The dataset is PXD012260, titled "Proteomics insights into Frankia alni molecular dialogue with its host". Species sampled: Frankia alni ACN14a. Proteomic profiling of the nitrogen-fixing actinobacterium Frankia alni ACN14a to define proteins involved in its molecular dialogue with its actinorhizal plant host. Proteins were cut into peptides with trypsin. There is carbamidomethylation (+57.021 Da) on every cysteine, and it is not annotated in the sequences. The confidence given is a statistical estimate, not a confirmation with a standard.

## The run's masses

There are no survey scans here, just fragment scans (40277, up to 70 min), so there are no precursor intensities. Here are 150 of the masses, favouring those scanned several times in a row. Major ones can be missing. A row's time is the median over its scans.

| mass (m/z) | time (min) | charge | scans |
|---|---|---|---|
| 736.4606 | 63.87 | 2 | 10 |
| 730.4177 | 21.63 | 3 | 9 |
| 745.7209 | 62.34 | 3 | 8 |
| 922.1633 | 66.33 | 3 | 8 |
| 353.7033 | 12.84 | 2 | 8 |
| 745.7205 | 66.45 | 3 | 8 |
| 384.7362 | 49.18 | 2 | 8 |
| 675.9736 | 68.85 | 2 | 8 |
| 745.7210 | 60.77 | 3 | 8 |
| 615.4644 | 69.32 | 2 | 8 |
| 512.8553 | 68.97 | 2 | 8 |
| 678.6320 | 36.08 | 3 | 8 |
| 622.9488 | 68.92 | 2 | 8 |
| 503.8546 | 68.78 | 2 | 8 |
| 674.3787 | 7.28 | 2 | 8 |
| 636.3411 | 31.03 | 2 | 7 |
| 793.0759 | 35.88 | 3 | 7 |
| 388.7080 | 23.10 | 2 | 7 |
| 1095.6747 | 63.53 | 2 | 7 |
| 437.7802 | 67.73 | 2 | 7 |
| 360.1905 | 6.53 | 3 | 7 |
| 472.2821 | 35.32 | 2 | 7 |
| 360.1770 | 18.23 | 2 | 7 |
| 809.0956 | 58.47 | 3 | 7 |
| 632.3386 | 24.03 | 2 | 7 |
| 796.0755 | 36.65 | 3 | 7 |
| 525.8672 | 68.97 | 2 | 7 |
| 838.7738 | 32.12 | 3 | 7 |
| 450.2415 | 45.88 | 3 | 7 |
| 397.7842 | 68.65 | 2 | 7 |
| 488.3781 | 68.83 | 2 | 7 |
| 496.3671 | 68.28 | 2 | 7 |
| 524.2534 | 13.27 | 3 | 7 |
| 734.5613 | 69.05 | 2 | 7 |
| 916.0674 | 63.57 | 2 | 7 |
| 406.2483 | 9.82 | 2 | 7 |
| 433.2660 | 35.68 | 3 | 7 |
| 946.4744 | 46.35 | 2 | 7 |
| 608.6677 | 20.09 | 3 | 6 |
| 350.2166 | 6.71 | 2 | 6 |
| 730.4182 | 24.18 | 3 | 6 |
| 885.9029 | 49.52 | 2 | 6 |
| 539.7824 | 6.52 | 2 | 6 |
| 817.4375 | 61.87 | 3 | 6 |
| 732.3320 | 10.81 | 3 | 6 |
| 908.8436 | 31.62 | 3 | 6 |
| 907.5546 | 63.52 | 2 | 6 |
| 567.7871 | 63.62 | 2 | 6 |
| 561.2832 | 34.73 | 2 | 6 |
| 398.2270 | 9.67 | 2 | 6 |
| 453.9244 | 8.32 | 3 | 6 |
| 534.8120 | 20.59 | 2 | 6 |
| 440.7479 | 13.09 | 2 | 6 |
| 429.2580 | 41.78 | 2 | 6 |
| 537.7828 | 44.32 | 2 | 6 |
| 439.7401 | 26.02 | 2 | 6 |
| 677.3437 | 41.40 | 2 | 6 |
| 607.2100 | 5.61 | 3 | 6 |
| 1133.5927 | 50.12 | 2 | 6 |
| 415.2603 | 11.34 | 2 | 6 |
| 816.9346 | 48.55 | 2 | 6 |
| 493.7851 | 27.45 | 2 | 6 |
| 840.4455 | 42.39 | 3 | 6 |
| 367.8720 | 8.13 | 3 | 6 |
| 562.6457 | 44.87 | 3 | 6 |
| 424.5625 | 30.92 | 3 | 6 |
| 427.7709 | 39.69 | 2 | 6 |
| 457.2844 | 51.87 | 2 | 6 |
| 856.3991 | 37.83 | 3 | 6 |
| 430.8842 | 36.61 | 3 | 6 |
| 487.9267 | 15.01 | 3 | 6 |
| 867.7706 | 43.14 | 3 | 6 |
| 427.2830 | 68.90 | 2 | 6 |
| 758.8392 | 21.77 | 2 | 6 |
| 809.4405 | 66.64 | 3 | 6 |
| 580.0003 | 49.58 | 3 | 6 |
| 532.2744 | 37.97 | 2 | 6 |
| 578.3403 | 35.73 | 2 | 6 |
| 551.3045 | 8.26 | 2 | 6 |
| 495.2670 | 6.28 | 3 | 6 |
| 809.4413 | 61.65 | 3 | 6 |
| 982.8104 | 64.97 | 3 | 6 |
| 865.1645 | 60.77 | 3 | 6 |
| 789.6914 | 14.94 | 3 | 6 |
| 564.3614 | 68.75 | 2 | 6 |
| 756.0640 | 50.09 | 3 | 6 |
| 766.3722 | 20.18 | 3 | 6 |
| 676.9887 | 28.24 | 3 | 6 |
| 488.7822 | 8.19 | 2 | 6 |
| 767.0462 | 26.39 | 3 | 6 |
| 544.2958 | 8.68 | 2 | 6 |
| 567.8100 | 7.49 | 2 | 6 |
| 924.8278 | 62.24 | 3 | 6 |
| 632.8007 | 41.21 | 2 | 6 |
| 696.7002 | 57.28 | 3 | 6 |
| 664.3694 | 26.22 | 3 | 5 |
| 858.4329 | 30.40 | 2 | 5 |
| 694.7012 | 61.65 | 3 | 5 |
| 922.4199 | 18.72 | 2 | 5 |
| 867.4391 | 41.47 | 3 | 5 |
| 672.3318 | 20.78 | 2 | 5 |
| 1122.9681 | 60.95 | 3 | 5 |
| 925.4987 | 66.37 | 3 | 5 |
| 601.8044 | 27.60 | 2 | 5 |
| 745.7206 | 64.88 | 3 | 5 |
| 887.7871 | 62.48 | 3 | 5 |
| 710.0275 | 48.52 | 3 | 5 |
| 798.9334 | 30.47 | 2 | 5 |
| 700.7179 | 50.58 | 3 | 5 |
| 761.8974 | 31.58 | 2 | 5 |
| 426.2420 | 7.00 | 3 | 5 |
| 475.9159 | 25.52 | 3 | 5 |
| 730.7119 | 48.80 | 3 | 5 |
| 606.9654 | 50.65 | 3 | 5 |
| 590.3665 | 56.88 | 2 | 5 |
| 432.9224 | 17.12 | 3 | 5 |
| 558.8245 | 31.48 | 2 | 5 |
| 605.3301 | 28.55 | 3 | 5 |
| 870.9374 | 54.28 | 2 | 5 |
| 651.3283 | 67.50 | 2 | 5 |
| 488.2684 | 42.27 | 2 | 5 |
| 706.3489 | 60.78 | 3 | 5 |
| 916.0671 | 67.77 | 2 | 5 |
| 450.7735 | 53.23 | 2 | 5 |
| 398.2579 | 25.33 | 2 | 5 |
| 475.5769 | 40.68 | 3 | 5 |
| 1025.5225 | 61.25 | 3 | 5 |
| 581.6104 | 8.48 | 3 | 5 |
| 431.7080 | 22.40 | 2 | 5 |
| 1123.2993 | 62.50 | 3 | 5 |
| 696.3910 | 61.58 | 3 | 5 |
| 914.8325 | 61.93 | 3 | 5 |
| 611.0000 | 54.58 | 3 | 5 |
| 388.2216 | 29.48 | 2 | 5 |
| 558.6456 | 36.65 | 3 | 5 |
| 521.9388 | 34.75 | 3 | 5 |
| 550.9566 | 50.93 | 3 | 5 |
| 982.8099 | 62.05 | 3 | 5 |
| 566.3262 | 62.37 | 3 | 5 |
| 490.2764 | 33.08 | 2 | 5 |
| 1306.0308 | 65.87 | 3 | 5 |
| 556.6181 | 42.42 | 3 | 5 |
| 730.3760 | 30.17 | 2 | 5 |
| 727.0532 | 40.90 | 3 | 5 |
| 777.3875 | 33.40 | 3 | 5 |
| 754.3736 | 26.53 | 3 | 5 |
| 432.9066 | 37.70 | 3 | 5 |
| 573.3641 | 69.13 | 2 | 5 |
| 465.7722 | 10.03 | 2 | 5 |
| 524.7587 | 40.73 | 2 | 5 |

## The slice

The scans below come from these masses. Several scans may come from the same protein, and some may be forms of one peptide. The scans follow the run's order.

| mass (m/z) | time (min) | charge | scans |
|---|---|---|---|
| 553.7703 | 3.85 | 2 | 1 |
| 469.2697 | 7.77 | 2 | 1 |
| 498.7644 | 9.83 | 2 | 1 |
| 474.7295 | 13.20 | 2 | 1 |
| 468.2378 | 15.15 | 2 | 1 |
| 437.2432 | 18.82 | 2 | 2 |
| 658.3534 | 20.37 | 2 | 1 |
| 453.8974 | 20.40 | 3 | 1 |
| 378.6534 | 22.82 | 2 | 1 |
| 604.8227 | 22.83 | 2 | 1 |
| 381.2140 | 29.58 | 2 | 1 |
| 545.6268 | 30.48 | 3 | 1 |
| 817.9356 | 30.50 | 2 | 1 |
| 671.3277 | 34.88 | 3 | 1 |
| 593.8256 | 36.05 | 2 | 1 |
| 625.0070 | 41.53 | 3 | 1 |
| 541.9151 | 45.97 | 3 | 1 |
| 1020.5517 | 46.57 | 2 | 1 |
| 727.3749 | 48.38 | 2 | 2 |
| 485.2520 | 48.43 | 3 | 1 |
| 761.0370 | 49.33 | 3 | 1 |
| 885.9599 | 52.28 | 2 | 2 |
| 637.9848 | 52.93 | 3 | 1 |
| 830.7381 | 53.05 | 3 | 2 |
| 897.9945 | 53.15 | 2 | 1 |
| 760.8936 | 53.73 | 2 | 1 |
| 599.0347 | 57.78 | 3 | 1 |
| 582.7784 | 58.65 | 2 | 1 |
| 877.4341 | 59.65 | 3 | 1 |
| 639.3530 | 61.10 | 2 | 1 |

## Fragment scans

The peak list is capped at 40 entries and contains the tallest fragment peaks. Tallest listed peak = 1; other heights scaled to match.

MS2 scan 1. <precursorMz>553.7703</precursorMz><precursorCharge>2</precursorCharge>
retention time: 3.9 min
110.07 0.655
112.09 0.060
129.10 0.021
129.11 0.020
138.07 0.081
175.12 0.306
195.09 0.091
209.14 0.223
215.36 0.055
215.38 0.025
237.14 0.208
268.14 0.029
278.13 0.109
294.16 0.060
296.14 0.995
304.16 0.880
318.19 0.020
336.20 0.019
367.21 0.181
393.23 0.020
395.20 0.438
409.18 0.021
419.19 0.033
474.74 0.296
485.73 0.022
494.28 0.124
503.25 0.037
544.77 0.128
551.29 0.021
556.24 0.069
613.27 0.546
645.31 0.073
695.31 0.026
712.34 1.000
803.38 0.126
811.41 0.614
Putative peptide: TGHVVGHDER [confident]
Identified fragments:
| m/z | ion |
|---|---|
| 110.07 | immonium H |
| 112.09 | immonium R-NH3 |
| 129.11 | immonium R |
| 175.12 | y1 |
| 195.09 | internal GH |
| 209.14 | internal HV-CO |
| 237.14 | internal HV |
| 268.14 | a3 |
| 278.13 | b3-H2O |
| 294.16 | internal GHV |
| 296.14 | b3 |
| 304.16 | y2 |
| 336.20 | internal HVV |
| 367.21 | a4 |
| 393.23 | internal GHVV |
| 395.20 | b4 |
| 409.18 | internal VGHD |
| 419.19 | y3 |
| 474.74 | y8²⁺ |
| 494.28 | b5 |
| 503.25 | y9²⁺ |
| 544.77 | precursor-H2O²⁺ |
| 551.29 | b6 |
| 556.24 | y4 |
| 613.27 | y5 |
| 695.31 | y6-NH3 |
| 712.34 | y6 |
| 803.38 | b8 |
| 811.41 | y7 |

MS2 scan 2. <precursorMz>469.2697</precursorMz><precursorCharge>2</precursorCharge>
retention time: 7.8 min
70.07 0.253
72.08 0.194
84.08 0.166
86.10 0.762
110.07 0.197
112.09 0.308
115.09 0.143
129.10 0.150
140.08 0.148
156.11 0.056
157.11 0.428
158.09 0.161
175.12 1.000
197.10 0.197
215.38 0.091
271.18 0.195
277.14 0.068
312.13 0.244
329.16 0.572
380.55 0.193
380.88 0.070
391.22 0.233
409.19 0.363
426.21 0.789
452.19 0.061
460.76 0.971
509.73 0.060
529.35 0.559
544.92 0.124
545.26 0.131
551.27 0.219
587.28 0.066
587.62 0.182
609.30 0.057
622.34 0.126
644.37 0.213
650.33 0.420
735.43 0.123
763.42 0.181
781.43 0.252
Putative peptide: RHDAAVIR [confident]
Identified fragments:
| m/z | ion |
|---|---|
| 72.08 | immonium V |
| 86.10 | immonium L/I |
| 110.07 | immonium H |
| 112.09 | immonium R-NH3 |
| 157.11 | y1-H2O |
| 158.09 | y1-NH3 |
| 175.12 | y1 |
| 271.18 | y2-NH3 |
| 277.14 | b2-NH3 |
| 391.22 | y7²⁺ |
| 409.19 | b3 |
| 460.76 | precursor-NH3²⁺ |
| 529.35 | y5 |
| 551.27 | b5 |
| 622.34 | a6 |
| 644.37 | y6 |
| 650.33 | b6 |
| 735.43 | a7 |
| 763.42 | b7 |
| 781.43 | y7 |

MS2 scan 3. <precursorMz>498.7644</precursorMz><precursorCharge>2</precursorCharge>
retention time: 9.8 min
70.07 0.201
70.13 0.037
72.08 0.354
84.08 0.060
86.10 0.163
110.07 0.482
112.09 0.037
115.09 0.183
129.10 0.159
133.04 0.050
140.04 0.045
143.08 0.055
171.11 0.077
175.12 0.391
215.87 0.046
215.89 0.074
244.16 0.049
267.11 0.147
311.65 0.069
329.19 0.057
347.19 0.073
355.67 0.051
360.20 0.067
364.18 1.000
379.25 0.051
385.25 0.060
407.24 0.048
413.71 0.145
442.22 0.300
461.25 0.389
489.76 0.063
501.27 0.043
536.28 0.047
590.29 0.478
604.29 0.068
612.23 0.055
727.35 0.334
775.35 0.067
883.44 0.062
Putative peptide: IGVHETGQR [confident]
Identified fragments:
| m/z | ion |
|---|---|
| 72.08 | immonium V |
| 86.10 | immonium L/I |
| 110.07 | immonium H |
| 112.09 | immonium R-NH3 |
| 171.11 | b2 |
| 175.12 | y1 |
| 267.11 | internal HE |
| 360.20 | y3 |
| 364.18 | y6²⁺ |
| 379.25 | a4 |
| 407.24 | b4 |
| 413.71 | y7²⁺ |
| 442.22 | y8²⁺ |
| 461.25 | y4 |
| 489.76 | precursor-H2O²⁺ |
| 536.28 | b5 |
| 590.29 | y5 |
| 727.35 | y6 |
| 883.44 | y8 |

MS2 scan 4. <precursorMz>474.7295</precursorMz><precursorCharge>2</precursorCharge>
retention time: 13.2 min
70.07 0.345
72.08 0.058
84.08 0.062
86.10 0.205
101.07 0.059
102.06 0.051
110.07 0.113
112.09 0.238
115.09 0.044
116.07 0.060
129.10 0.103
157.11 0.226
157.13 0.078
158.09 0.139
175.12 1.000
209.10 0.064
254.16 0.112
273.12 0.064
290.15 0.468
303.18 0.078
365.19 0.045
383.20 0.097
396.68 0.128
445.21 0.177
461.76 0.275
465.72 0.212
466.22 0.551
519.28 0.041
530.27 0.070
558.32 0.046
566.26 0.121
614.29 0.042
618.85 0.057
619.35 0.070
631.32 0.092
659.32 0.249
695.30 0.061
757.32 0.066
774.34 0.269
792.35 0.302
Putative peptide: RPEFEDR [confident]
Identified fragments:
| m/z | ion |
|---|---|
| 70.07 | immonium P |
| 102.06 | immonium E |
| 112.09 | immonium R-NH3 |
| 157.11 | y1-H2O |
| 158.09 | y1-NH3 |
| 175.12 | y1 |
| 254.16 | b2 |
| 273.12 | y2-NH3 |
| 290.15 | y2 |
| 365.19 | b3-H2O |
| 383.20 | b3 |
| 396.68 | y6²⁺ |
| 465.72 | precursor-H2O²⁺ |
| 466.22 | precursor-NH3²⁺ |
| 530.27 | b4 |
| 566.26 | y4 |
| 631.32 | a5 |
| 659.32 | b5 |
| 695.30 | y5 |
| 757.32 | b6-NH3 |
| 774.34 | b6 |
| 792.35 | y6 |

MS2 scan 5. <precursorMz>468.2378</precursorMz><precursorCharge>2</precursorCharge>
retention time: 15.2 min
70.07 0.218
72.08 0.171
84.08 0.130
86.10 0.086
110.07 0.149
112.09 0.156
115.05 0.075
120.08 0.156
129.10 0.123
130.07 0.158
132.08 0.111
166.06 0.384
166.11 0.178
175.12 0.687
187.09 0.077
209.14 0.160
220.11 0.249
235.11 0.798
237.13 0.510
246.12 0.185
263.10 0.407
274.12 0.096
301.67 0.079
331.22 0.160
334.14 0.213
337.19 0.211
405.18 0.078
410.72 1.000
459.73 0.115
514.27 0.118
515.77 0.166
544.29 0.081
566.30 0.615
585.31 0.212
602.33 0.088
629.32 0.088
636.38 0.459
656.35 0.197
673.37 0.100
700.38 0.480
Putative peptide: DFAAAERR [confident]
Identified fragments:
| m/z | ion |
|---|---|
| 112.09 | immonium R-NH3 |
| 120.08 | immonium F |
| 175.12 | y1 |
| 235.11 | a2 |
| 263.10 | b2 |
| 301.67 | y5²⁺ |
| 331.22 | y2 |
| 334.14 | b3 |
| 337.19 | y6²⁺ |
| 405.18 | b4 |
| 410.72 | y7²⁺ |
| 459.73 | precursor-NH3²⁺ |
| 514.27 | y4-NH3 |
| 585.31 | y5-NH3 |
| 602.33 | y5 |
| 656.35 | y6-NH3 |
| 673.37 | y6 |

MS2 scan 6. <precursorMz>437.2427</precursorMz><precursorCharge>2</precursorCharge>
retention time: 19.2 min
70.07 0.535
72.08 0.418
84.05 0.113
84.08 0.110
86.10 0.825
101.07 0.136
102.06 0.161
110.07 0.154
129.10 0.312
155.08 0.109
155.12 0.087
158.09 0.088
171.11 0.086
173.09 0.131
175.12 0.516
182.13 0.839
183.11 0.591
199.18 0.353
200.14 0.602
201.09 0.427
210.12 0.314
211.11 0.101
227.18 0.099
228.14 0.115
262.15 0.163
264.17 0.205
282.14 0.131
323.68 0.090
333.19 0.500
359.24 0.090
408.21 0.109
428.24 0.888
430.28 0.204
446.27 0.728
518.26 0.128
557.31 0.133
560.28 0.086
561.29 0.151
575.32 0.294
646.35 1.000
Putative peptide: QVAELASR [confident]
Identified fragments:
| m/z | ion |
|---|---|
| 72.08 | immonium V |
| 84.05 | immonium E-H2O |
| 86.10 | immonium L/I |
| 101.07 | a1 |
| 102.06 | immonium E |
| 158.09 | y1-NH3 |
| 171.11 | internal VA |
| 173.09 | internal AE-CO |
| 175.12 | y1 |
| 200.14 | a2 |
| 201.09 | internal AE |
| 210.12 | b2-H2O |
| 211.11 | b2-NH3 |
| 228.14 | b2 |
| 262.15 | y2 |
| 282.14 | b3-NH3 |
| 323.68 | y6²⁺ |
| 333.19 | y3 |
| 428.24 | precursor-H2O²⁺ |
| 446.27 | y4 |
| 557.31 | y5-H2O |
| 575.32 | y5 |
| 646.35 | y6 |

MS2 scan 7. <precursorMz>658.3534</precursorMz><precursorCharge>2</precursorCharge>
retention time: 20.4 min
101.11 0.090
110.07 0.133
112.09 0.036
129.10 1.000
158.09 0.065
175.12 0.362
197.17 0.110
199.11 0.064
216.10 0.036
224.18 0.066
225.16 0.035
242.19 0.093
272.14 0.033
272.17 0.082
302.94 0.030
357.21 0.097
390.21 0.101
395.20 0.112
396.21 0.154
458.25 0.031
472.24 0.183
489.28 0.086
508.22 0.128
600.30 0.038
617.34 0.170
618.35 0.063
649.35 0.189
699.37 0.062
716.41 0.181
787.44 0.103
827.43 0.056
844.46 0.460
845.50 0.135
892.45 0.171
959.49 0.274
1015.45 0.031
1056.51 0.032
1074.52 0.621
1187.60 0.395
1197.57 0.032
Putative peptide: KLDDGAVQVTNR [confident]
Identified fragments:
| m/z | ion |
|---|---|
| 101.11 | a1 |
| 112.09 | immonium R-NH3 |
| 158.09 | y1-NH3 |
| 175.12 | y1 |
| 216.10 | internal TN |
| 224.18 | b2-H2O |
| 225.16 | b2-NH3 |
| 242.19 | b2 |
| 272.14 | y2-NH3 |
| 357.21 | b3 |
| 390.21 | y3 |
| 472.24 | b4 |
| 489.28 | y4 |
| 600.30 | b6 |
| 617.34 | y5 |
| 649.35 | precursor-H2O²⁺ |
| 699.37 | b7 |
| 716.41 | y6 |
| 787.44 | y7 |
| 827.43 | b8 |
| 844.46 | y8 |
| 959.49 | y9 |
| 1056.51 | y10-H2O |
| 1074.52 | y10 |
| 1187.60 | y11 |

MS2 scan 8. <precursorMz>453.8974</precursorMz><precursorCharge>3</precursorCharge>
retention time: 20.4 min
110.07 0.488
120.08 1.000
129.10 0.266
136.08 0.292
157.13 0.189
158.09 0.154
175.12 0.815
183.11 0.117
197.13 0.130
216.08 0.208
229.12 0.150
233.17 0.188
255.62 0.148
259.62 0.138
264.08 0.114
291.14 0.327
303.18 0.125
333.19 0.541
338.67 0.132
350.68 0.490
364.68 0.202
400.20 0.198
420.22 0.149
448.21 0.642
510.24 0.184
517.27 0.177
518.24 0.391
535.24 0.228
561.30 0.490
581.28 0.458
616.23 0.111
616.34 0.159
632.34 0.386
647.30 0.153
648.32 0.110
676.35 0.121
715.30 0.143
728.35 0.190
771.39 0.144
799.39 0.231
Putative peptide: HRSEAFALDSAR [confident]
Identified fragments:
| m/z | ion |
|---|---|
| 110.07 | immonium H |
| 120.08 | immonium F |
| 158.09 | y1-NH3 |
| 175.12 | y1 |
| 229.12 | internal LD |
| 255.62 | b4²⁺ |
| 291.14 | b5²⁺ |
| 333.19 | y3 |
| 364.68 | b6²⁺ |
| 400.20 | b7²⁺ |
| 448.21 | y4 |
| 510.24 | b4 |
| 561.30 | y5 |
| 581.28 | b5 |
| 632.34 | y6 |
| 728.35 | b6 |
| 771.39 | a7 |
| 799.39 | b7 |

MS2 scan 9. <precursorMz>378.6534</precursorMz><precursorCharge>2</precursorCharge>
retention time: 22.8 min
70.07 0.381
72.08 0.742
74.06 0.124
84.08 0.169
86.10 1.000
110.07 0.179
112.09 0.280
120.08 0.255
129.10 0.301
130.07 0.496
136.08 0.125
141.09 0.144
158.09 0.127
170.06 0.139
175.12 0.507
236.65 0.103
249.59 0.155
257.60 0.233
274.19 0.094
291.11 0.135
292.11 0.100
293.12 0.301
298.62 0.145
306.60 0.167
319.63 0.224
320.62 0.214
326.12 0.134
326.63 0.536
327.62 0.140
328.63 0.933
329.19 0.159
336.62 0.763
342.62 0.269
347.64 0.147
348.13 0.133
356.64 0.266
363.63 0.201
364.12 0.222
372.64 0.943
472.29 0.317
Putative peptide: none found

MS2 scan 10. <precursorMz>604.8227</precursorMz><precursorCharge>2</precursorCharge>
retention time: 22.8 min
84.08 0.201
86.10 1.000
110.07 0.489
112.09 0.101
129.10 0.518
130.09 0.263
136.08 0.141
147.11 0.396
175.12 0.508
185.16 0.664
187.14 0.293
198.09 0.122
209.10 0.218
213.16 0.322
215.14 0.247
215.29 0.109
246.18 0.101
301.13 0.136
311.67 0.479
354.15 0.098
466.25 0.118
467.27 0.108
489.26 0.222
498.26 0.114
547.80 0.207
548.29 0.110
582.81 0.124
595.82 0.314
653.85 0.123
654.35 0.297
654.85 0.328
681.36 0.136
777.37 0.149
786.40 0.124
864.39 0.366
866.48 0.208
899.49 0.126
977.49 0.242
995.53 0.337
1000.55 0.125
Putative peptide: LTISGDRYAGR [confident]
Identified fragments:
| m/z | ion |
|---|---|
| 86.10 | immonium L/I |
| 112.09 | immonium R-NH3 |
| 136.08 | immonium Y |
| 175.12 | y1 |
| 187.14 | a2 |
| 215.14 | b2 |
| 311.67 | y5²⁺ |
| 489.26 | b9²⁺ |
| 595.82 | precursor-H2O²⁺ |
| 777.37 | y7-NH3 |
| 864.39 | y8-NH3 |

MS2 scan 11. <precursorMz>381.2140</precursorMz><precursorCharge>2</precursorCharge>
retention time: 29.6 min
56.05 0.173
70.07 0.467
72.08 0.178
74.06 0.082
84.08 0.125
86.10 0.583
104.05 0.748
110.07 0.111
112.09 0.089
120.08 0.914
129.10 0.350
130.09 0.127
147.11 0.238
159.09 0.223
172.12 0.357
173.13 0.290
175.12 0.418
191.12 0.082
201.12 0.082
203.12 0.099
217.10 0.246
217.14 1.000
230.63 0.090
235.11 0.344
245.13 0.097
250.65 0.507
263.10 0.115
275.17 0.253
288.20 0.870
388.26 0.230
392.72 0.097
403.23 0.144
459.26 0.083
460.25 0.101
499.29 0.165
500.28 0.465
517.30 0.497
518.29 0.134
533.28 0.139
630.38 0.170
Putative peptide: MIELGAK [confident]
Identified fragments:
| m/z | ion |
|---|---|
| 84.08 | immonium K-NH3 |
| 86.10 | immonium L/I |
| 104.05 | immonium M |
| 129.10 | y1-H2O |
| 130.09 | y1-NH3 |
| 147.11 | y1 |
| 201.12 | y2-NH3 |
| 217.14 | a2 |
| 245.13 | b2 |
| 275.17 | y3 |
| 388.26 | y4 |
| 499.29 | y5-H2O |
| 517.30 | y5 |
| 630.38 | y6 |

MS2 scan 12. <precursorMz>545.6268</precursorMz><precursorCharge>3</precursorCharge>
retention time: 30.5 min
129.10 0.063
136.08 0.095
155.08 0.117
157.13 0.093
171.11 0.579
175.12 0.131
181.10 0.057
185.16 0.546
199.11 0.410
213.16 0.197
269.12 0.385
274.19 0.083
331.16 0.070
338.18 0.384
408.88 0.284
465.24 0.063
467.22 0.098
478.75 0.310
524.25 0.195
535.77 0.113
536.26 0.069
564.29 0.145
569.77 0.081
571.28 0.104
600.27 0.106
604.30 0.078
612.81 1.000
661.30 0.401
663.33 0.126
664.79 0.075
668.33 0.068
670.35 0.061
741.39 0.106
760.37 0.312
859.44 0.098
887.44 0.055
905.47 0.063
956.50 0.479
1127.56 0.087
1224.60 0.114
Putative peptide: IVPTPGNPVVHGEYR [confident]
Identified fragments:
| m/z | ion |
|---|---|
| 136.08 | immonium Y |
| 155.08 | internal PG |
| 171.11 | internal PT-CO |
| 175.12 | y1 |
| 181.10 | internal PT-H2O |
| 185.16 | a2 |
| 199.11 | internal PT |
| 213.16 | b2 |
| 269.12 | internal PGN |
| 331.16 | y5²⁺ |
| 338.18 | y2 |
| 465.24 | internal PGNPV |
| 467.22 | y3 |
| 478.75 | y8²⁺ |
| 524.25 | y4 |
| 535.77 | y9²⁺ |
| 564.29 | y10²⁺ |
| 604.30 | y11-NH3²⁺ |
| 612.81 | y11²⁺ |
| 661.30 | y5 |
| 663.33 | y12²⁺ |
| 760.37 | y6 |
| 859.44 | y7 |
| 956.50 | y8 |
| 1127.56 | y10 |
| 1224.60 | y11 |

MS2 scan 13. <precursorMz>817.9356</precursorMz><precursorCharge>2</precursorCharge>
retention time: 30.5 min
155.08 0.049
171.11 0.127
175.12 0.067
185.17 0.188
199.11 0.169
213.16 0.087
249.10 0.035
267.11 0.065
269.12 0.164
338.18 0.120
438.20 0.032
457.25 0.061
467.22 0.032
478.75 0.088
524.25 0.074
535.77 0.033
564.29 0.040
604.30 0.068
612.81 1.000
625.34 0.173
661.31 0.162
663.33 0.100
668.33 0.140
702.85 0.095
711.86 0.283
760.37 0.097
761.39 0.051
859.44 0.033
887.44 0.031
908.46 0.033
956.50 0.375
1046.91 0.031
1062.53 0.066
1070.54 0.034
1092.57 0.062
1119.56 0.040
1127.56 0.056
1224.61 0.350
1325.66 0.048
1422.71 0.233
The same neutral mass as scan 12, in a different charge state and at about the same time. Recurring here: scan 12's y7, y8, y8²⁺, y9²⁺, y10, y11, y11²⁺ and y12²⁺.
Putative peptide: IVPTPGNPVVHGEYR [confident]
Identified fragments:
| m/z | ion |
|---|---|
| 155.08 | internal PG |
| 171.11 | internal PT-CO |
| 175.12 | y1 |
| 185.17 | a2 |
| 199.11 | internal PT |
| 213.16 | b2 |
| 269.12 | internal PGN |
| 338.18 | y2 |
| 467.22 | y3 |
| 478.75 | y8²⁺ |
| 524.25 | y4 |
| 535.77 | y9²⁺ |
| 604.30 | y11-NH3²⁺ |
| 612.81 | y11²⁺ |
| 661.31 | y5 |
| 663.33 | y12²⁺ |
| 702.85 | y13-H2O²⁺ |
| 711.86 | y13²⁺ |
| 760.37 | y6 |
| 761.39 | y14²⁺ |
| 859.44 | y7 |
| 956.50 | y8 |
| 1070.54 | y9 |
| 1127.56 | y10 |
| 1224.61 | y11 |
| 1325.66 | y12 |
| 1422.71 | y13 |

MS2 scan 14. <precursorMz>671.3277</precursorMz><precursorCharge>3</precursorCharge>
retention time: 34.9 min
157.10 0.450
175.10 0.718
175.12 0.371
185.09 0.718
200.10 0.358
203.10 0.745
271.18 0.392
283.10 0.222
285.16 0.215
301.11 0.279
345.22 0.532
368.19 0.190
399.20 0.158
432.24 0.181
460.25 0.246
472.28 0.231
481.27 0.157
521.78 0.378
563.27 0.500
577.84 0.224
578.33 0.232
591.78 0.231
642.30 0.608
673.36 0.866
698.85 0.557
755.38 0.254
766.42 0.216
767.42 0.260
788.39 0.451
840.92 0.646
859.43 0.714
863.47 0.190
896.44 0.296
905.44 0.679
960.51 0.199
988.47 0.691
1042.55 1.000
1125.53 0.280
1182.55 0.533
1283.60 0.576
Putative peptide: TTEGNLLTGHEADGGVDVAR [confident]
Identified fragments:
| m/z | ion |
|---|---|
| 157.10 | internal GV |
| 175.10 | a2 |
| 175.12 | y1 |
| 185.09 | b2-H2O |
| 203.10 | b2 |
| 283.10 | internal EGN-H2O |
| 285.16 | internal GNL |
| 301.11 | internal EGN |
| 345.22 | y3 |
| 460.25 | y4 |
| 563.27 | y11²⁺ |
| 591.78 | y12²⁺ |
| 642.30 | y13²⁺ |
| 673.36 | y7 |
| 698.85 | y14²⁺ |
| 788.39 | y8 |
| 840.92 | y17²⁺ |
| 859.43 | y9 |
| 896.44 | y18-H2O²⁺ |
| 905.44 | y18²⁺ |
| 988.47 | y10 |
| 1125.53 | y11 |
| 1182.55 | y12 |
| 1283.60 | y13 |

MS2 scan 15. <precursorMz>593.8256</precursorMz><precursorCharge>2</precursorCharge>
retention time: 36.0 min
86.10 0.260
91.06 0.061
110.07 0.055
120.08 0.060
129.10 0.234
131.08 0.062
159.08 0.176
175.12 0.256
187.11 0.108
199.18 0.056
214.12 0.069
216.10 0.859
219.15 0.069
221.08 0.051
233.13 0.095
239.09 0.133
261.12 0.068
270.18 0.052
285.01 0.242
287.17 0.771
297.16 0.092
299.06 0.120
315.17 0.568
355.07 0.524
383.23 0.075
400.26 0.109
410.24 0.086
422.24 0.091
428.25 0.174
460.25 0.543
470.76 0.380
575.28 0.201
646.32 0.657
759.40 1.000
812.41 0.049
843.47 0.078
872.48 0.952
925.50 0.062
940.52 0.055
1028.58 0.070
Putative peptide: TGGVILADGVER [confident]
Identified fragments:
| m/z | ion |
|---|---|
| 86.10 | immonium L/I |
| 131.08 | a2 |
| 159.08 | b2 |
| 175.12 | y1 |
| 214.12 | internal GGV |
| 216.10 | b3 |
| 270.18 | internal GVI |
| 287.17 | a4 |
| 297.16 | b4-H2O |
| 315.17 | b4 |
| 400.26 | a5 |
| 410.24 | b5-H2O |
| 428.25 | b5 |
| 460.25 | y4 |
| 575.28 | y5 |
| 646.32 | y6 |
| 759.40 | y7 |
| 872.48 | y8 |
| 1028.58 | y10 |

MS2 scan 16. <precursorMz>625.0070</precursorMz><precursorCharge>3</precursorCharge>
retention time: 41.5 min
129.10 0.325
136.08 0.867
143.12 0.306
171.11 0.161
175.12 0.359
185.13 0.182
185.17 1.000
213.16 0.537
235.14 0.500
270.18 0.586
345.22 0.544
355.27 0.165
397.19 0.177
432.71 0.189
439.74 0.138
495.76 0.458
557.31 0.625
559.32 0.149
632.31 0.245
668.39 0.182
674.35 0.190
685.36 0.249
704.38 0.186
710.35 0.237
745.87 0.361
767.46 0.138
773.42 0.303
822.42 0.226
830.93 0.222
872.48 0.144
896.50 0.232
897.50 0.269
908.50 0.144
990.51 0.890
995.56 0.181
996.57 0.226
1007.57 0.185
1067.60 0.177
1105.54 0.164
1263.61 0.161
Putative peptide: LVGIAGVSADPAHQPDIGR [probable]
Identified fragments:
| m/z | ion |
|---|---|
| 143.12 | internal GI-CO |
| 171.11 | internal GI |
| 175.12 | y1 |
| 185.13 | internal IA |
| 185.17 | a2 |
| 213.16 | b2 |
| 270.18 | b3 |
| 345.22 | y3 |
| 495.76 | y9²⁺ |
| 557.31 | y5 |
| 632.31 | y12²⁺ |
| 685.36 | y6 |
| 710.35 | y14²⁺ |
| 745.87 | y15²⁺ |
| 822.42 | y7 |
| 830.93 | y17²⁺ |
| 990.51 | y9 |
| 1105.54 | y10 |
| 1263.61 | y12 |
Likely interfering peptide: VYDSPDQAVEVAHTALR (3+), giving y6 668.39, y7 767.46, y8 896.50, y9 995.56

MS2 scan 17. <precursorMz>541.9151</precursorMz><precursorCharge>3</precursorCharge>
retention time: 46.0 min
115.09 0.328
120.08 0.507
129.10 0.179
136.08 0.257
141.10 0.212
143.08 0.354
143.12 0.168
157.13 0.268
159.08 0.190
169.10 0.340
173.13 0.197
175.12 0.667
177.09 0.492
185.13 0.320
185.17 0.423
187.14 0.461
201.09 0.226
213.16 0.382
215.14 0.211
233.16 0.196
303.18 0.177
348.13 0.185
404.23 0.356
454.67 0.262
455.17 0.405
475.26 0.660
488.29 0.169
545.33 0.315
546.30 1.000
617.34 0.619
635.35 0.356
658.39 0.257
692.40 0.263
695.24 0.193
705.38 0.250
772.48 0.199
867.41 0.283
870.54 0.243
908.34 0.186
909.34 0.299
Putative peptide: unknown

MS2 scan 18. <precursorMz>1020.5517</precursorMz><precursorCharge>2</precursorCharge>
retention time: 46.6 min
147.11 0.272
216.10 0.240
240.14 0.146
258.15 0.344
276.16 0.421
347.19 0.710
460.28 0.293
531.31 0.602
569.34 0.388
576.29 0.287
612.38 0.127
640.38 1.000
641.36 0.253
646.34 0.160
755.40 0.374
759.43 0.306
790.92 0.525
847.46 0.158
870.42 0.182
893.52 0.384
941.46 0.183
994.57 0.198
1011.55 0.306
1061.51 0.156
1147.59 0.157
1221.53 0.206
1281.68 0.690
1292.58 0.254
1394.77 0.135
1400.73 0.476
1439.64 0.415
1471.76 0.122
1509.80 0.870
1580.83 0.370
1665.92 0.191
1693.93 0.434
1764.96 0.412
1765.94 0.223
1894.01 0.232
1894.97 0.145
Putative peptide: LREAVAPGVTTADLDALAEK [confident]
Identified fragments:
| m/z | ion |
|---|---|
| 147.11 | y1 |
| 258.15 | y2-H2O |
| 276.16 | y2 |
| 347.19 | y3 |
| 460.28 | y4 |
| 531.31 | y5 |
| 569.34 | b5 |
| 612.38 | a6 |
| 640.38 | b6 |
| 646.34 | y6 |
| 755.40 | b15²⁺ |
| 759.43 | y7 |
| 790.92 | b16²⁺ |
| 847.46 | b17²⁺ |
| 893.52 | b9 |
| 994.57 | b10 |
| 1011.55 | precursor-H2O²⁺ |
| 1147.59 | y11 |
| 1281.68 | b13 |
| 1394.77 | b14 |
| 1400.73 | y14 |
| 1471.76 | y15 |
| 1509.80 | b15 |
| 1580.83 | b16 |
| 1665.92 | a17 |
| 1693.93 | b17 |
| 1764.96 | b18 |
| 1894.01 | b19 |
Likely interfering peptide: TNLDGVFACGDVVDHTYR (2+), giving b2 216.10, y4 576.29, y9 1061.51, y10 1221.53, y11 1292.58, y12 1439.64

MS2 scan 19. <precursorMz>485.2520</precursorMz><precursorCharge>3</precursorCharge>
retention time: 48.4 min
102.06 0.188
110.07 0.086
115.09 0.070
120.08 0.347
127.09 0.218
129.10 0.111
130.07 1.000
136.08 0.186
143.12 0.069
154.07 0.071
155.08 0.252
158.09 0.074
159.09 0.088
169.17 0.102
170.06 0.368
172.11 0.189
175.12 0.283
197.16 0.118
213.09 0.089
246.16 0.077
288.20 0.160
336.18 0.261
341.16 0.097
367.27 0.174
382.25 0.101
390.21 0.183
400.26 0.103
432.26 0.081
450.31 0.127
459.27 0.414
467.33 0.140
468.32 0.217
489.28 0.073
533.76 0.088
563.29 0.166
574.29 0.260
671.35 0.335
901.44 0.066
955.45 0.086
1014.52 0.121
Putative peptide: GPWVLTEPDGGVAR [confident]
Identified fragments:
| m/z | ion |
|---|---|
| 102.06 | immonium E |
| 127.09 | a2 |
| 155.08 | b2 |
| 158.09 | y1-NH3 |
| 159.09 | immonium W |
| 175.12 | y1 |
| 246.16 | y2 |
| 336.18 | y7²⁺ |
| 341.16 | b3 |
| 459.27 | y5 |
| 574.29 | y6 |
| 671.35 | y7 |
| 901.44 | y9 |
| 1014.52 | y10 |

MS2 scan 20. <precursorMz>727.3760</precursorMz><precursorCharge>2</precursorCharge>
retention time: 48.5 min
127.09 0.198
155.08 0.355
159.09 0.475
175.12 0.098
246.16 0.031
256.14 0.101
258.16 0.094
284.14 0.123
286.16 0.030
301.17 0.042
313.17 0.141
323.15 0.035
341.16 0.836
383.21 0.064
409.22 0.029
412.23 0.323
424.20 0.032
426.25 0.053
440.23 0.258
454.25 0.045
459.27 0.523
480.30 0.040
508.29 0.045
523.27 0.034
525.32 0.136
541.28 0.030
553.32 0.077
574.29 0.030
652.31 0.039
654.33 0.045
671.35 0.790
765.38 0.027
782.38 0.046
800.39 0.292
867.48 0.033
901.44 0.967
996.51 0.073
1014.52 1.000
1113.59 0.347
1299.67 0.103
The same neutral mass as scan 19, at another charge and at about the same time. The peaks in common include that scan's b3, y1, y2, y5, y6, y7, y9 and y10.
Putative peptide: GPWVLTEPDGGVAR [confident]
Identified fragments:
| m/z | ion |
|---|---|
| 127.09 | a2 |
| 155.08 | b2 |
| 159.09 | immonium W |
| 175.12 | y1 |
| 246.16 | y2 |
| 256.14 | internal PW-CO |
| 258.16 | internal WV-CO |
| 284.14 | internal PW |
| 286.16 | internal WV |
| 313.17 | a3 |
| 323.15 | b3-H2O |
| 341.16 | b3 |
| 383.21 | internal PWV |
| 412.23 | a4 |
| 440.23 | b4 |
| 459.27 | y5 |
| 525.32 | a5 |
| 553.32 | b5 |
| 574.29 | y6 |
| 671.35 | y7 |
| 782.38 | y8-H2O |
| 800.39 | y8 |
| 901.44 | y9 |
| 996.51 | y10-H2O |
| 1014.52 | y10 |
| 1113.59 | y11 |
| 1299.67 | y12 |

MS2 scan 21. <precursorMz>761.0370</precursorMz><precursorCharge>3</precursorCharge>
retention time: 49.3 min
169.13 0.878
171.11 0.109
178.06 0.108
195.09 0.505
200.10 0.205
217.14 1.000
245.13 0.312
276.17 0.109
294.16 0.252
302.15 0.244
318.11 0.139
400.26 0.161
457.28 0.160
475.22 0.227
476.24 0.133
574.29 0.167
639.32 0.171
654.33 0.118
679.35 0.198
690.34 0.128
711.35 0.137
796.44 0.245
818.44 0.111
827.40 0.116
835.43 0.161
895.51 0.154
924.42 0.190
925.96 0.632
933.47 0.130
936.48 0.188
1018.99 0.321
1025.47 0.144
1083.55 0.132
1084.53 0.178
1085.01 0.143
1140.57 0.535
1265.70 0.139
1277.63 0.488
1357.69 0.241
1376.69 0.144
Putative peptide: IMGEPTFEVHGFTGGYTGPGVK [confident]
Identified fragments:
| m/z | ion |
|---|---|
| 217.14 | a2 |
| 245.13 | b2 |
| 302.15 | b3 |
| 318.11 | internal MGE |
| 400.26 | y4 |
| 457.28 | y5 |
| 475.22 | internal EPTF |
| 574.29 | internal PTFEV |
| 639.32 | y13²⁺ |
| 711.35 | internal PTFEVH |
| 835.43 | y9 |
| 925.96 | y18²⁺ |
| 936.48 | y10 |
| 1018.99 | y20²⁺ |
| 1083.55 | y11 |
| 1140.57 | y12 |
| 1277.63 | y13 |
| 1376.69 | y14 |
Likely interfering peptide: GHVFNVLGTPLDVDKVDAETR (3+), giving b2 195.09, y2 276.17, b3 294.16, y4 476.24, b6 654.33, y6 690.34, y7 818.44, y8 933.47, y12 1357.69

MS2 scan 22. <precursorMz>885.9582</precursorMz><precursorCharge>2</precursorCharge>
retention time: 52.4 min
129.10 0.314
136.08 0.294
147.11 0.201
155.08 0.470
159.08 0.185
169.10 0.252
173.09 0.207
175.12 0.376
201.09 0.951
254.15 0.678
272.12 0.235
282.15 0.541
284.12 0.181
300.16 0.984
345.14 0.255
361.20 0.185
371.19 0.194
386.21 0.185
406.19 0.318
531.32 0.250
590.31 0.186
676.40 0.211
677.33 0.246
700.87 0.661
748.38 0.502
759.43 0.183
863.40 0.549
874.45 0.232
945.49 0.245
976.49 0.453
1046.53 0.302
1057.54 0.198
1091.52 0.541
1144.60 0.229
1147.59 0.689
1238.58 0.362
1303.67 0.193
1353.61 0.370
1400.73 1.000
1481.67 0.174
Against scan 18, the neutral mass is about 269.19 Da lighter. The peaks in common include that scan's y1, y5, y7, y11 and y14. Shifted by that mass: scan 18's b5 to 300.16 (b3 here), b6 to 371.19 (b4 here).
Putative peptide: EAVAPGVTTADLDALAEK [confident]
Identified fragments:
| m/z | ion |
|---|---|
| 129.10 | y1-H2O |
| 147.11 | y1 |
| 155.08 | internal PG |
| 169.10 | internal AP |
| 173.09 | a2 |
| 201.09 | b2 |
| 254.15 | internal PGV |
| 282.15 | b3-H2O |
| 300.16 | b3 |
| 371.19 | b4 |
| 531.32 | y5 |
| 700.87 | y14²⁺ |
| 759.43 | y7 |
| 874.45 | y8 |
| 945.49 | y9 |
| 1046.53 | y10 |
| 1147.59 | y11 |
| 1303.67 | y13 |
| 1400.73 | y14 |

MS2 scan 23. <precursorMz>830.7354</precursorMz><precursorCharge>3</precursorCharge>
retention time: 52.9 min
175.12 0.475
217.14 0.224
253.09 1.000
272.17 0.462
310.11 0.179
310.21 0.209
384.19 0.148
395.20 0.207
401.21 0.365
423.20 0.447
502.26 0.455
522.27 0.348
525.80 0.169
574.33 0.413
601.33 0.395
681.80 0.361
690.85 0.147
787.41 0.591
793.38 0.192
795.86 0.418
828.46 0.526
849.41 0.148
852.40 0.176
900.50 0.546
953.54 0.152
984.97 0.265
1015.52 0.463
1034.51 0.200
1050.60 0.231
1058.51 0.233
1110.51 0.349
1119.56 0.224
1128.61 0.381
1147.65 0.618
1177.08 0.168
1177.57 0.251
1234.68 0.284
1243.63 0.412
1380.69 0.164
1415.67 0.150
Putative peptide: HDGLVGVDTTDHDLDLWVTPER [confident]
Identified fragments:
| m/z | ion |
|---|---|
| 175.12 | y1 |
| 253.09 | b2 |
| 310.11 | b3 |
| 384.19 | y3-NH3 |
| 395.20 | a4 |
| 401.21 | y3 |
| 423.20 | b4 |
| 502.26 | y4 |
| 522.27 | b5 |
| 601.33 | y5 |
| 681.80 | b13²⁺ |
| 690.85 | y11²⁺ |
| 787.41 | y6 |
| 793.38 | b8 |
| 795.86 | b15²⁺ |
| 849.41 | y14²⁺ |
| 852.40 | b16²⁺ |
| 900.50 | y7 |
| 984.97 | y17²⁺ |
| 1015.52 | y8 |
| 1034.51 | y18²⁺ |
| 1110.51 | b11 |
| 1119.56 | y20²⁺ |
| 1128.61 | y9 |
| 1243.63 | y10 |
| 1380.69 | y11 |
Likely interfering peptide: LTIVSPPPPSADLVVR (2+), giving y9 953.54, y10 1050.60, y11 1147.65, y12 1234.68

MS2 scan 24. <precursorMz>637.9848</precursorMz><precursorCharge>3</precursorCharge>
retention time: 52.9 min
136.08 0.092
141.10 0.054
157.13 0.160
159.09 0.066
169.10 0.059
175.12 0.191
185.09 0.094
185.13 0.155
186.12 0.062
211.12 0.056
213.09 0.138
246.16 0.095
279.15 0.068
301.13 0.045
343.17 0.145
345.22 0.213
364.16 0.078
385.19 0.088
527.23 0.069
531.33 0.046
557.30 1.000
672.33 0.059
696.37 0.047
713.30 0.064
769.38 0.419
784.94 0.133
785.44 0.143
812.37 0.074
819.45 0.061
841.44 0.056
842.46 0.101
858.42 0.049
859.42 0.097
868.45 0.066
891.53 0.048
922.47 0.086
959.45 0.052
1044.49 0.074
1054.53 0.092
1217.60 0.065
Putative peptide: LAFPEHYWVPDPDAVR [confident]
Identified fragments:
| m/z | ion |
|---|---|
| 136.08 | immonium Y |
| 157.13 | a2 |
| 159.09 | immonium W |
| 175.12 | y1 |
| 185.09 | internal PD-CO |
| 185.13 | b2 |
| 213.09 | internal PD |
| 279.15 | y5²⁺ |
| 301.13 | internal HY |
| 345.22 | y3 |
| 364.16 | internal PEH |
| 385.19 | y7²⁺ |
| 527.23 | internal PEHY |
| 557.30 | y5 |
| 672.33 | y6 |
| 713.30 | internal PEHYW |
| 769.38 | y7 |
| 812.37 | internal PEHYWV |
| 858.42 | b7 |
| 868.45 | y8 |
| 1044.49 | b8 |
| 1054.53 | y9 |
| 1217.60 | y10 |

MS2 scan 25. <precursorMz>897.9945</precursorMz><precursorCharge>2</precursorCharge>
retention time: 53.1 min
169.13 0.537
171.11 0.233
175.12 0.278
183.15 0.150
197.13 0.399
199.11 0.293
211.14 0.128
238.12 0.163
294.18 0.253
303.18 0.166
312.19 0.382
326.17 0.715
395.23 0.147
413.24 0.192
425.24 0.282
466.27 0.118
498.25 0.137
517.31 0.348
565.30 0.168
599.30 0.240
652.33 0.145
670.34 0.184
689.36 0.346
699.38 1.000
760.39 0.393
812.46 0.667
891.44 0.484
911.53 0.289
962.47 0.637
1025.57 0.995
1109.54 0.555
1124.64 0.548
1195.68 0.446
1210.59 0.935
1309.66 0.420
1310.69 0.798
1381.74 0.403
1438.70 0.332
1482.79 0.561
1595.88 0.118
Putative peptide: TPITADAVNVLPVAEAGR isolated at M+1 [probable]
Identified fragments:
| m/z | ion |
|---|---|
| 169.13 | internal PV-CO |
| 171.11 | a2 |
| 175.12 | y1 |
| 183.15 | internal PI-CO |
| 197.13 | internal PV |
| 199.11 | b2 |
| 211.14 | internal PI |
| 294.18 | b3-H2O |
| 303.18 | y3 |
| 312.19 | b3 |
| 395.23 | b4-H2O |
| 413.24 | b4 |
| 466.27 | b5-H2O |
| 498.25 | internal PITAD |
| 599.30 | b6 |
| 652.33 | b7-H2O |
| 670.34 | b7 |
| 699.38 | y7 |
| 812.46 | y8 |
| 911.53 | y9 |
| 1025.57 | y10 |
| 1124.64 | y11 |
| 1195.68 | y12 |
| 1381.74 | y14 |
| 1482.79 | y15 |
| 1595.88 | y16 |
Likely interfering peptide: GTPVEVTFAMAGDQTIR (2+), giving y4 517.31, y6 689.36, y7 760.39, y8 891.44, y9 962.47, y10 1109.54, y11 1210.59, y12 1309.66, y13 1438.70

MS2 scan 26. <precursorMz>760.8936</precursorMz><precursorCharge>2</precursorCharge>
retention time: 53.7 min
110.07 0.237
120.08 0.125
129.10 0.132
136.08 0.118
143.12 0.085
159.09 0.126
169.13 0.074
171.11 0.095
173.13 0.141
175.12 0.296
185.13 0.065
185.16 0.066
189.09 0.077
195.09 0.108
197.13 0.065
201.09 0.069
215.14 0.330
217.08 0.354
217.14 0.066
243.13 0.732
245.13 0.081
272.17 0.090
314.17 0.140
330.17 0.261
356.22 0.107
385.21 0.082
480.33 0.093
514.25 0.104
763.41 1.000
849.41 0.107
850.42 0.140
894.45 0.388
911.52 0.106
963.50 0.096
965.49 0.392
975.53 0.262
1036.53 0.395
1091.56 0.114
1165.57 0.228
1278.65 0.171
Putative peptide: IELEAAMPAYLGSR [confident]
Identified fragments:
| m/z | ion |
|---|---|
| 136.08 | immonium Y |
| 143.12 | internal LG-CO |
| 171.11 | internal LG |
| 175.12 | y1 |
| 201.09 | internal EA |
| 215.14 | a2 |
| 243.13 | b2 |
| 314.17 | internal LEA |
| 356.22 | b3 |
| 763.41 | y7 |
| 894.45 | y8 |
| 965.49 | y9 |
| 1036.53 | y10 |
| 1165.57 | y11 |
| 1278.65 | y12 |

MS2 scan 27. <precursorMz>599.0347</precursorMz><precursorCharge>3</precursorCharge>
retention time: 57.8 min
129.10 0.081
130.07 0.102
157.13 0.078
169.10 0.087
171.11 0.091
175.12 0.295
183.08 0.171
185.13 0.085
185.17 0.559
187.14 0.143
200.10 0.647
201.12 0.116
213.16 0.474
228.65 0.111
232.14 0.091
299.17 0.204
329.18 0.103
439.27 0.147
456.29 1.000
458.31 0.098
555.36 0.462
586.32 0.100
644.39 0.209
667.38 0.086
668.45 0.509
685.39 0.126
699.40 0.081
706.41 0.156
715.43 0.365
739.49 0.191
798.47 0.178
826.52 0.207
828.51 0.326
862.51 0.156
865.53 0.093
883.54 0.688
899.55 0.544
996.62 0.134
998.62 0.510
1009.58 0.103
Putative peptide: no confident match

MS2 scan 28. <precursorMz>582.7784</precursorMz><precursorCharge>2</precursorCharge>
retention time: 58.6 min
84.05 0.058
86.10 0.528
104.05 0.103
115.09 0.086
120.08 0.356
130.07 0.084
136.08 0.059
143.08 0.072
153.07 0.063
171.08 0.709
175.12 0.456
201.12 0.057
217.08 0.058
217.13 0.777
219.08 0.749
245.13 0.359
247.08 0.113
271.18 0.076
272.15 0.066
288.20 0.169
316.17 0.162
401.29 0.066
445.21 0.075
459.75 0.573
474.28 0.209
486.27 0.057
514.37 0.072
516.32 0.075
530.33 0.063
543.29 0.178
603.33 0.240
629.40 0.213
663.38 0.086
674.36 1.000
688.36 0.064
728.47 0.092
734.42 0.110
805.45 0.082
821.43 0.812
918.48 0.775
Putative peptide: DMPFAEWIR [confident]
Identified fragments:
| m/z | ion |
|---|---|
| 84.05 | immonium E-H2O |
| 86.10 | immonium L/I |
| 104.05 | immonium M |
| 120.08 | immonium F |
| 175.12 | y1 |
| 217.13 | internal PF-CO |
| 219.08 | a2 |
| 245.13 | internal PF |
| 247.08 | b2 |
| 271.18 | y2-NH3 |
| 288.20 | y2 |
| 316.17 | internal PFA |
| 445.21 | internal PFAE |
| 459.75 | y7²⁺ |
| 474.28 | y3 |
| 603.33 | y4 |
| 674.36 | y5 |
| 821.43 | y6 |
| 918.48 | y7 |
Likely interfering peptide: AAAGNLAEAGLAAFVEIR (3+), giving b2 143.08, y4 516.32, y5 663.38, y6 734.42, y7 805.45

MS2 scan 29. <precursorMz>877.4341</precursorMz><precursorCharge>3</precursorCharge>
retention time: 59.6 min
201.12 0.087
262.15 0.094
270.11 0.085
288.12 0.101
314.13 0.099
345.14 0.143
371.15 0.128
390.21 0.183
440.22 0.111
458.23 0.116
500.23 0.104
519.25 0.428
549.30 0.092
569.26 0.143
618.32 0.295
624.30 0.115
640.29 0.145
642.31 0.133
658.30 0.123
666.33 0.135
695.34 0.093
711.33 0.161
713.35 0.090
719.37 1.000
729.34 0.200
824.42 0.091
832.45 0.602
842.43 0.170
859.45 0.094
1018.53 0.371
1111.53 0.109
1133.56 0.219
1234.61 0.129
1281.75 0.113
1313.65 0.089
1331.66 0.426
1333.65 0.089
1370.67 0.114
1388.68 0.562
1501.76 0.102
Putative peptide: SAADLEAALGTEIGPTDWLTVEQSR [confident]
Identified fragments:
| m/z | ion |
|---|---|
| 201.12 | internal TV |
| 262.15 | y2 |
| 270.11 | internal GTE-H2O |
| 288.12 | internal GTE |
| 314.13 | internal PTD |
| 345.14 | b4 |
| 390.21 | y3 |
| 440.22 | b5-H2O |
| 458.23 | b5 |
| 519.25 | y4 |
| 569.26 | b6-H2O |
| 618.32 | y5 |
| 640.29 | b7-H2O |
| 658.30 | b7 |
| 666.33 | y11²⁺ |
| 711.33 | b8-H2O |
| 719.37 | y6 |
| 729.34 | b8 |
| 824.42 | b9-H2O |
| 832.45 | y7 |
| 842.43 | b9 |
| 1018.53 | y8 |
| 1111.53 | b12-H2O |
| 1133.56 | y9 |
| 1234.61 | y10 |
| 1313.65 | y11-H2O |
| 1331.66 | y11 |
| 1370.67 | y12-H2O |
| 1388.68 | y12 |
| 1501.76 | y13 |

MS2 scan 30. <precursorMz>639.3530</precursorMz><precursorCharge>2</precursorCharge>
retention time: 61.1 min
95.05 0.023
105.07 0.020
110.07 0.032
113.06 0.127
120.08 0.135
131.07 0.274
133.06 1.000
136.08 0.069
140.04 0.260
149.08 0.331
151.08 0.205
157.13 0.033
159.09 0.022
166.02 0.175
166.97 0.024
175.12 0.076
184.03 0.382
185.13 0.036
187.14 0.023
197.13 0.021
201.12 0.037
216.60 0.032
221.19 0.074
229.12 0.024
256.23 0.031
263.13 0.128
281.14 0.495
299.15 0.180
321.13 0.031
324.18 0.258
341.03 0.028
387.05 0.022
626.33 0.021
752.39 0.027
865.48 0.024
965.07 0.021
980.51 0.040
Putative peptide: no peptide assigned

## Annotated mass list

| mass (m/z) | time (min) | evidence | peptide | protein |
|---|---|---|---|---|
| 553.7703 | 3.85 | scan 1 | TGHVVGHDER | DUF402 domain-containing protein (Q0RI07) |
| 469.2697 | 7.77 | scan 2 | RHDAAVIR | DAGKc domain-containing protein (Q0RD54) |
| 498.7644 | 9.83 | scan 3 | IGVHETGQR | Phosphomannomutase (Q0RRF8) |
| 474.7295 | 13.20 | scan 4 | RPEFEDR | Cytosolic nonspecific dipeptidase (Glutamate carboxypeptidase-like protein 1) (Q0RKS1) |
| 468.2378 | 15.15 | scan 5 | DFAAAERR | pth |
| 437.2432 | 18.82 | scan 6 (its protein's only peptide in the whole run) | QVAELASR | Transcriptional regulator (Q0RGZ1) (rests on one peptide) |
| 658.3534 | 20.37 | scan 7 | KLDDGAVQVTNR | MaoC-like domain-containing protein (Q0RK22) |
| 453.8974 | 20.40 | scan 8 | HRSEAFALDSAR | Phosphomannomutase (Q0RRF8) |
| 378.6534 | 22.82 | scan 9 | not assigned | - |
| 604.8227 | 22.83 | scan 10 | LTISGDRYAGR | Cytosolic nonspecific dipeptidase (Glutamate carboxypeptidase-like protein 1) (Q0RKS1) |
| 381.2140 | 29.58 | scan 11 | MIELGAK | SalK (Q0RIG1) |
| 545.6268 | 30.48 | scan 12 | IVPTPGNPVVHGEYR | Cytosolic nonspecific dipeptidase (Glutamate carboxypeptidase-like protein 1) (Q0RKS1) |
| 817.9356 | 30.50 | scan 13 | IVPTPGNPVVHGEYR | Cytosolic nonspecific dipeptidase (Glutamate carboxypeptidase-like protein 1) (Q0RKS1) |
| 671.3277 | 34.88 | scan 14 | TTEGNLLTGHEADGGVDVAR | SalK (Q0RIG1) |
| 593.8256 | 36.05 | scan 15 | TGGVILADGVER | YCII-related domain-containing protein (Q0RJD5) |
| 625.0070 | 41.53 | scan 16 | LVGIAGVSADPAHQPDIGR | Cytosolic nonspecific dipeptidase (Glutamate carboxypeptidase-like protein 1) (Q0RKS1) |
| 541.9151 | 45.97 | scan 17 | not assigned | - |
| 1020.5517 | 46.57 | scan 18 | LREAVAPGVTTADLDALAEK | map |
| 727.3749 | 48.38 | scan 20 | GPWVLTEPDGGVAR | map |
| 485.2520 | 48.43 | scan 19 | GPWVLTEPDGGVAR | map |
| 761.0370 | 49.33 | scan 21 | IMGEPTFEVHGFTGGYTGPGVK | Cytosolic nonspecific dipeptidase (Glutamate carboxypeptidase-like protein 1) (Q0RKS1) |
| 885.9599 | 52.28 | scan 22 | EAVAPGVTTADLDALAEK | map |
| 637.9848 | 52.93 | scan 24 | LAFPEHYWVPDPDAVR | DUF402 domain-containing protein (Q0RI07) |
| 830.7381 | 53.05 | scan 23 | HDGLVGVDTTDHDLDLWVTPER | DUF402 domain-containing protein (Q0RI07) |
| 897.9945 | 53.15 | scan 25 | TPITADAVNVLPVAEAGR isolated at M+1 | alc |
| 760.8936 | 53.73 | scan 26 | IELEAAMPAYLGSR | Cytosolic nonspecific dipeptidase (Glutamate carboxypeptidase-like protein 1) (Q0RKS1) |
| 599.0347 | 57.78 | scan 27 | not assigned | - |
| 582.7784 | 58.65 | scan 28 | DMPFAEWIR | DUF402 domain-containing protein (Q0RI07) |
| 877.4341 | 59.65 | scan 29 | SAADLEAALGTEIGPTDWLTVEQSR | MaoC-like domain-containing protein (Q0RK22) |
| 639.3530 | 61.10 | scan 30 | not assigned | - |

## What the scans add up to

- Scans 1, 23, 24 and 28: 4 peptides of DUF402 domain-containing protein (FRAAL4223, Q0RI07). These scans cover residues 101-110, 135-143, 196-217 and 231-246 of its 291 residues.
- Scans 3 and 8: 2 peptides of Phosphomannomutase (FRAAL1199, Q0RRF8). These scans cover residues 142-153 and 494-502 of its 650 residues.
- Scans 4, 10, 12, 13, 16, 21 and 26: 6 peptides of Cytosolic nonspecific dipeptidase (Glutamate carboxypeptidase-like protein 1) (FRAAL3240, Q0RKS1). These scans cover residues 16-22, 26-44, 62-76, 107-117, 294-315 and 356-369 of its 458 residues.
- Scans 7 and 29: 2 peptides of MaoC-like domain-containing protein (FRAAL3494, Q0RK22). These scans cover residues 6-30 and 117-128 of its 157 residues.
- Scans 11 and 14: 2 peptides of SalK (FRAAL4066, Q0RIG1). These scans cover residues 2-21 and 302-308 of its 328 residues.
- Scans 18, 19, 20 and 22: 3 peptides of Methionine aminopeptidase (map, Q0RRP9). These scans cover residues 32-51 and 249-262 of its 281 residues.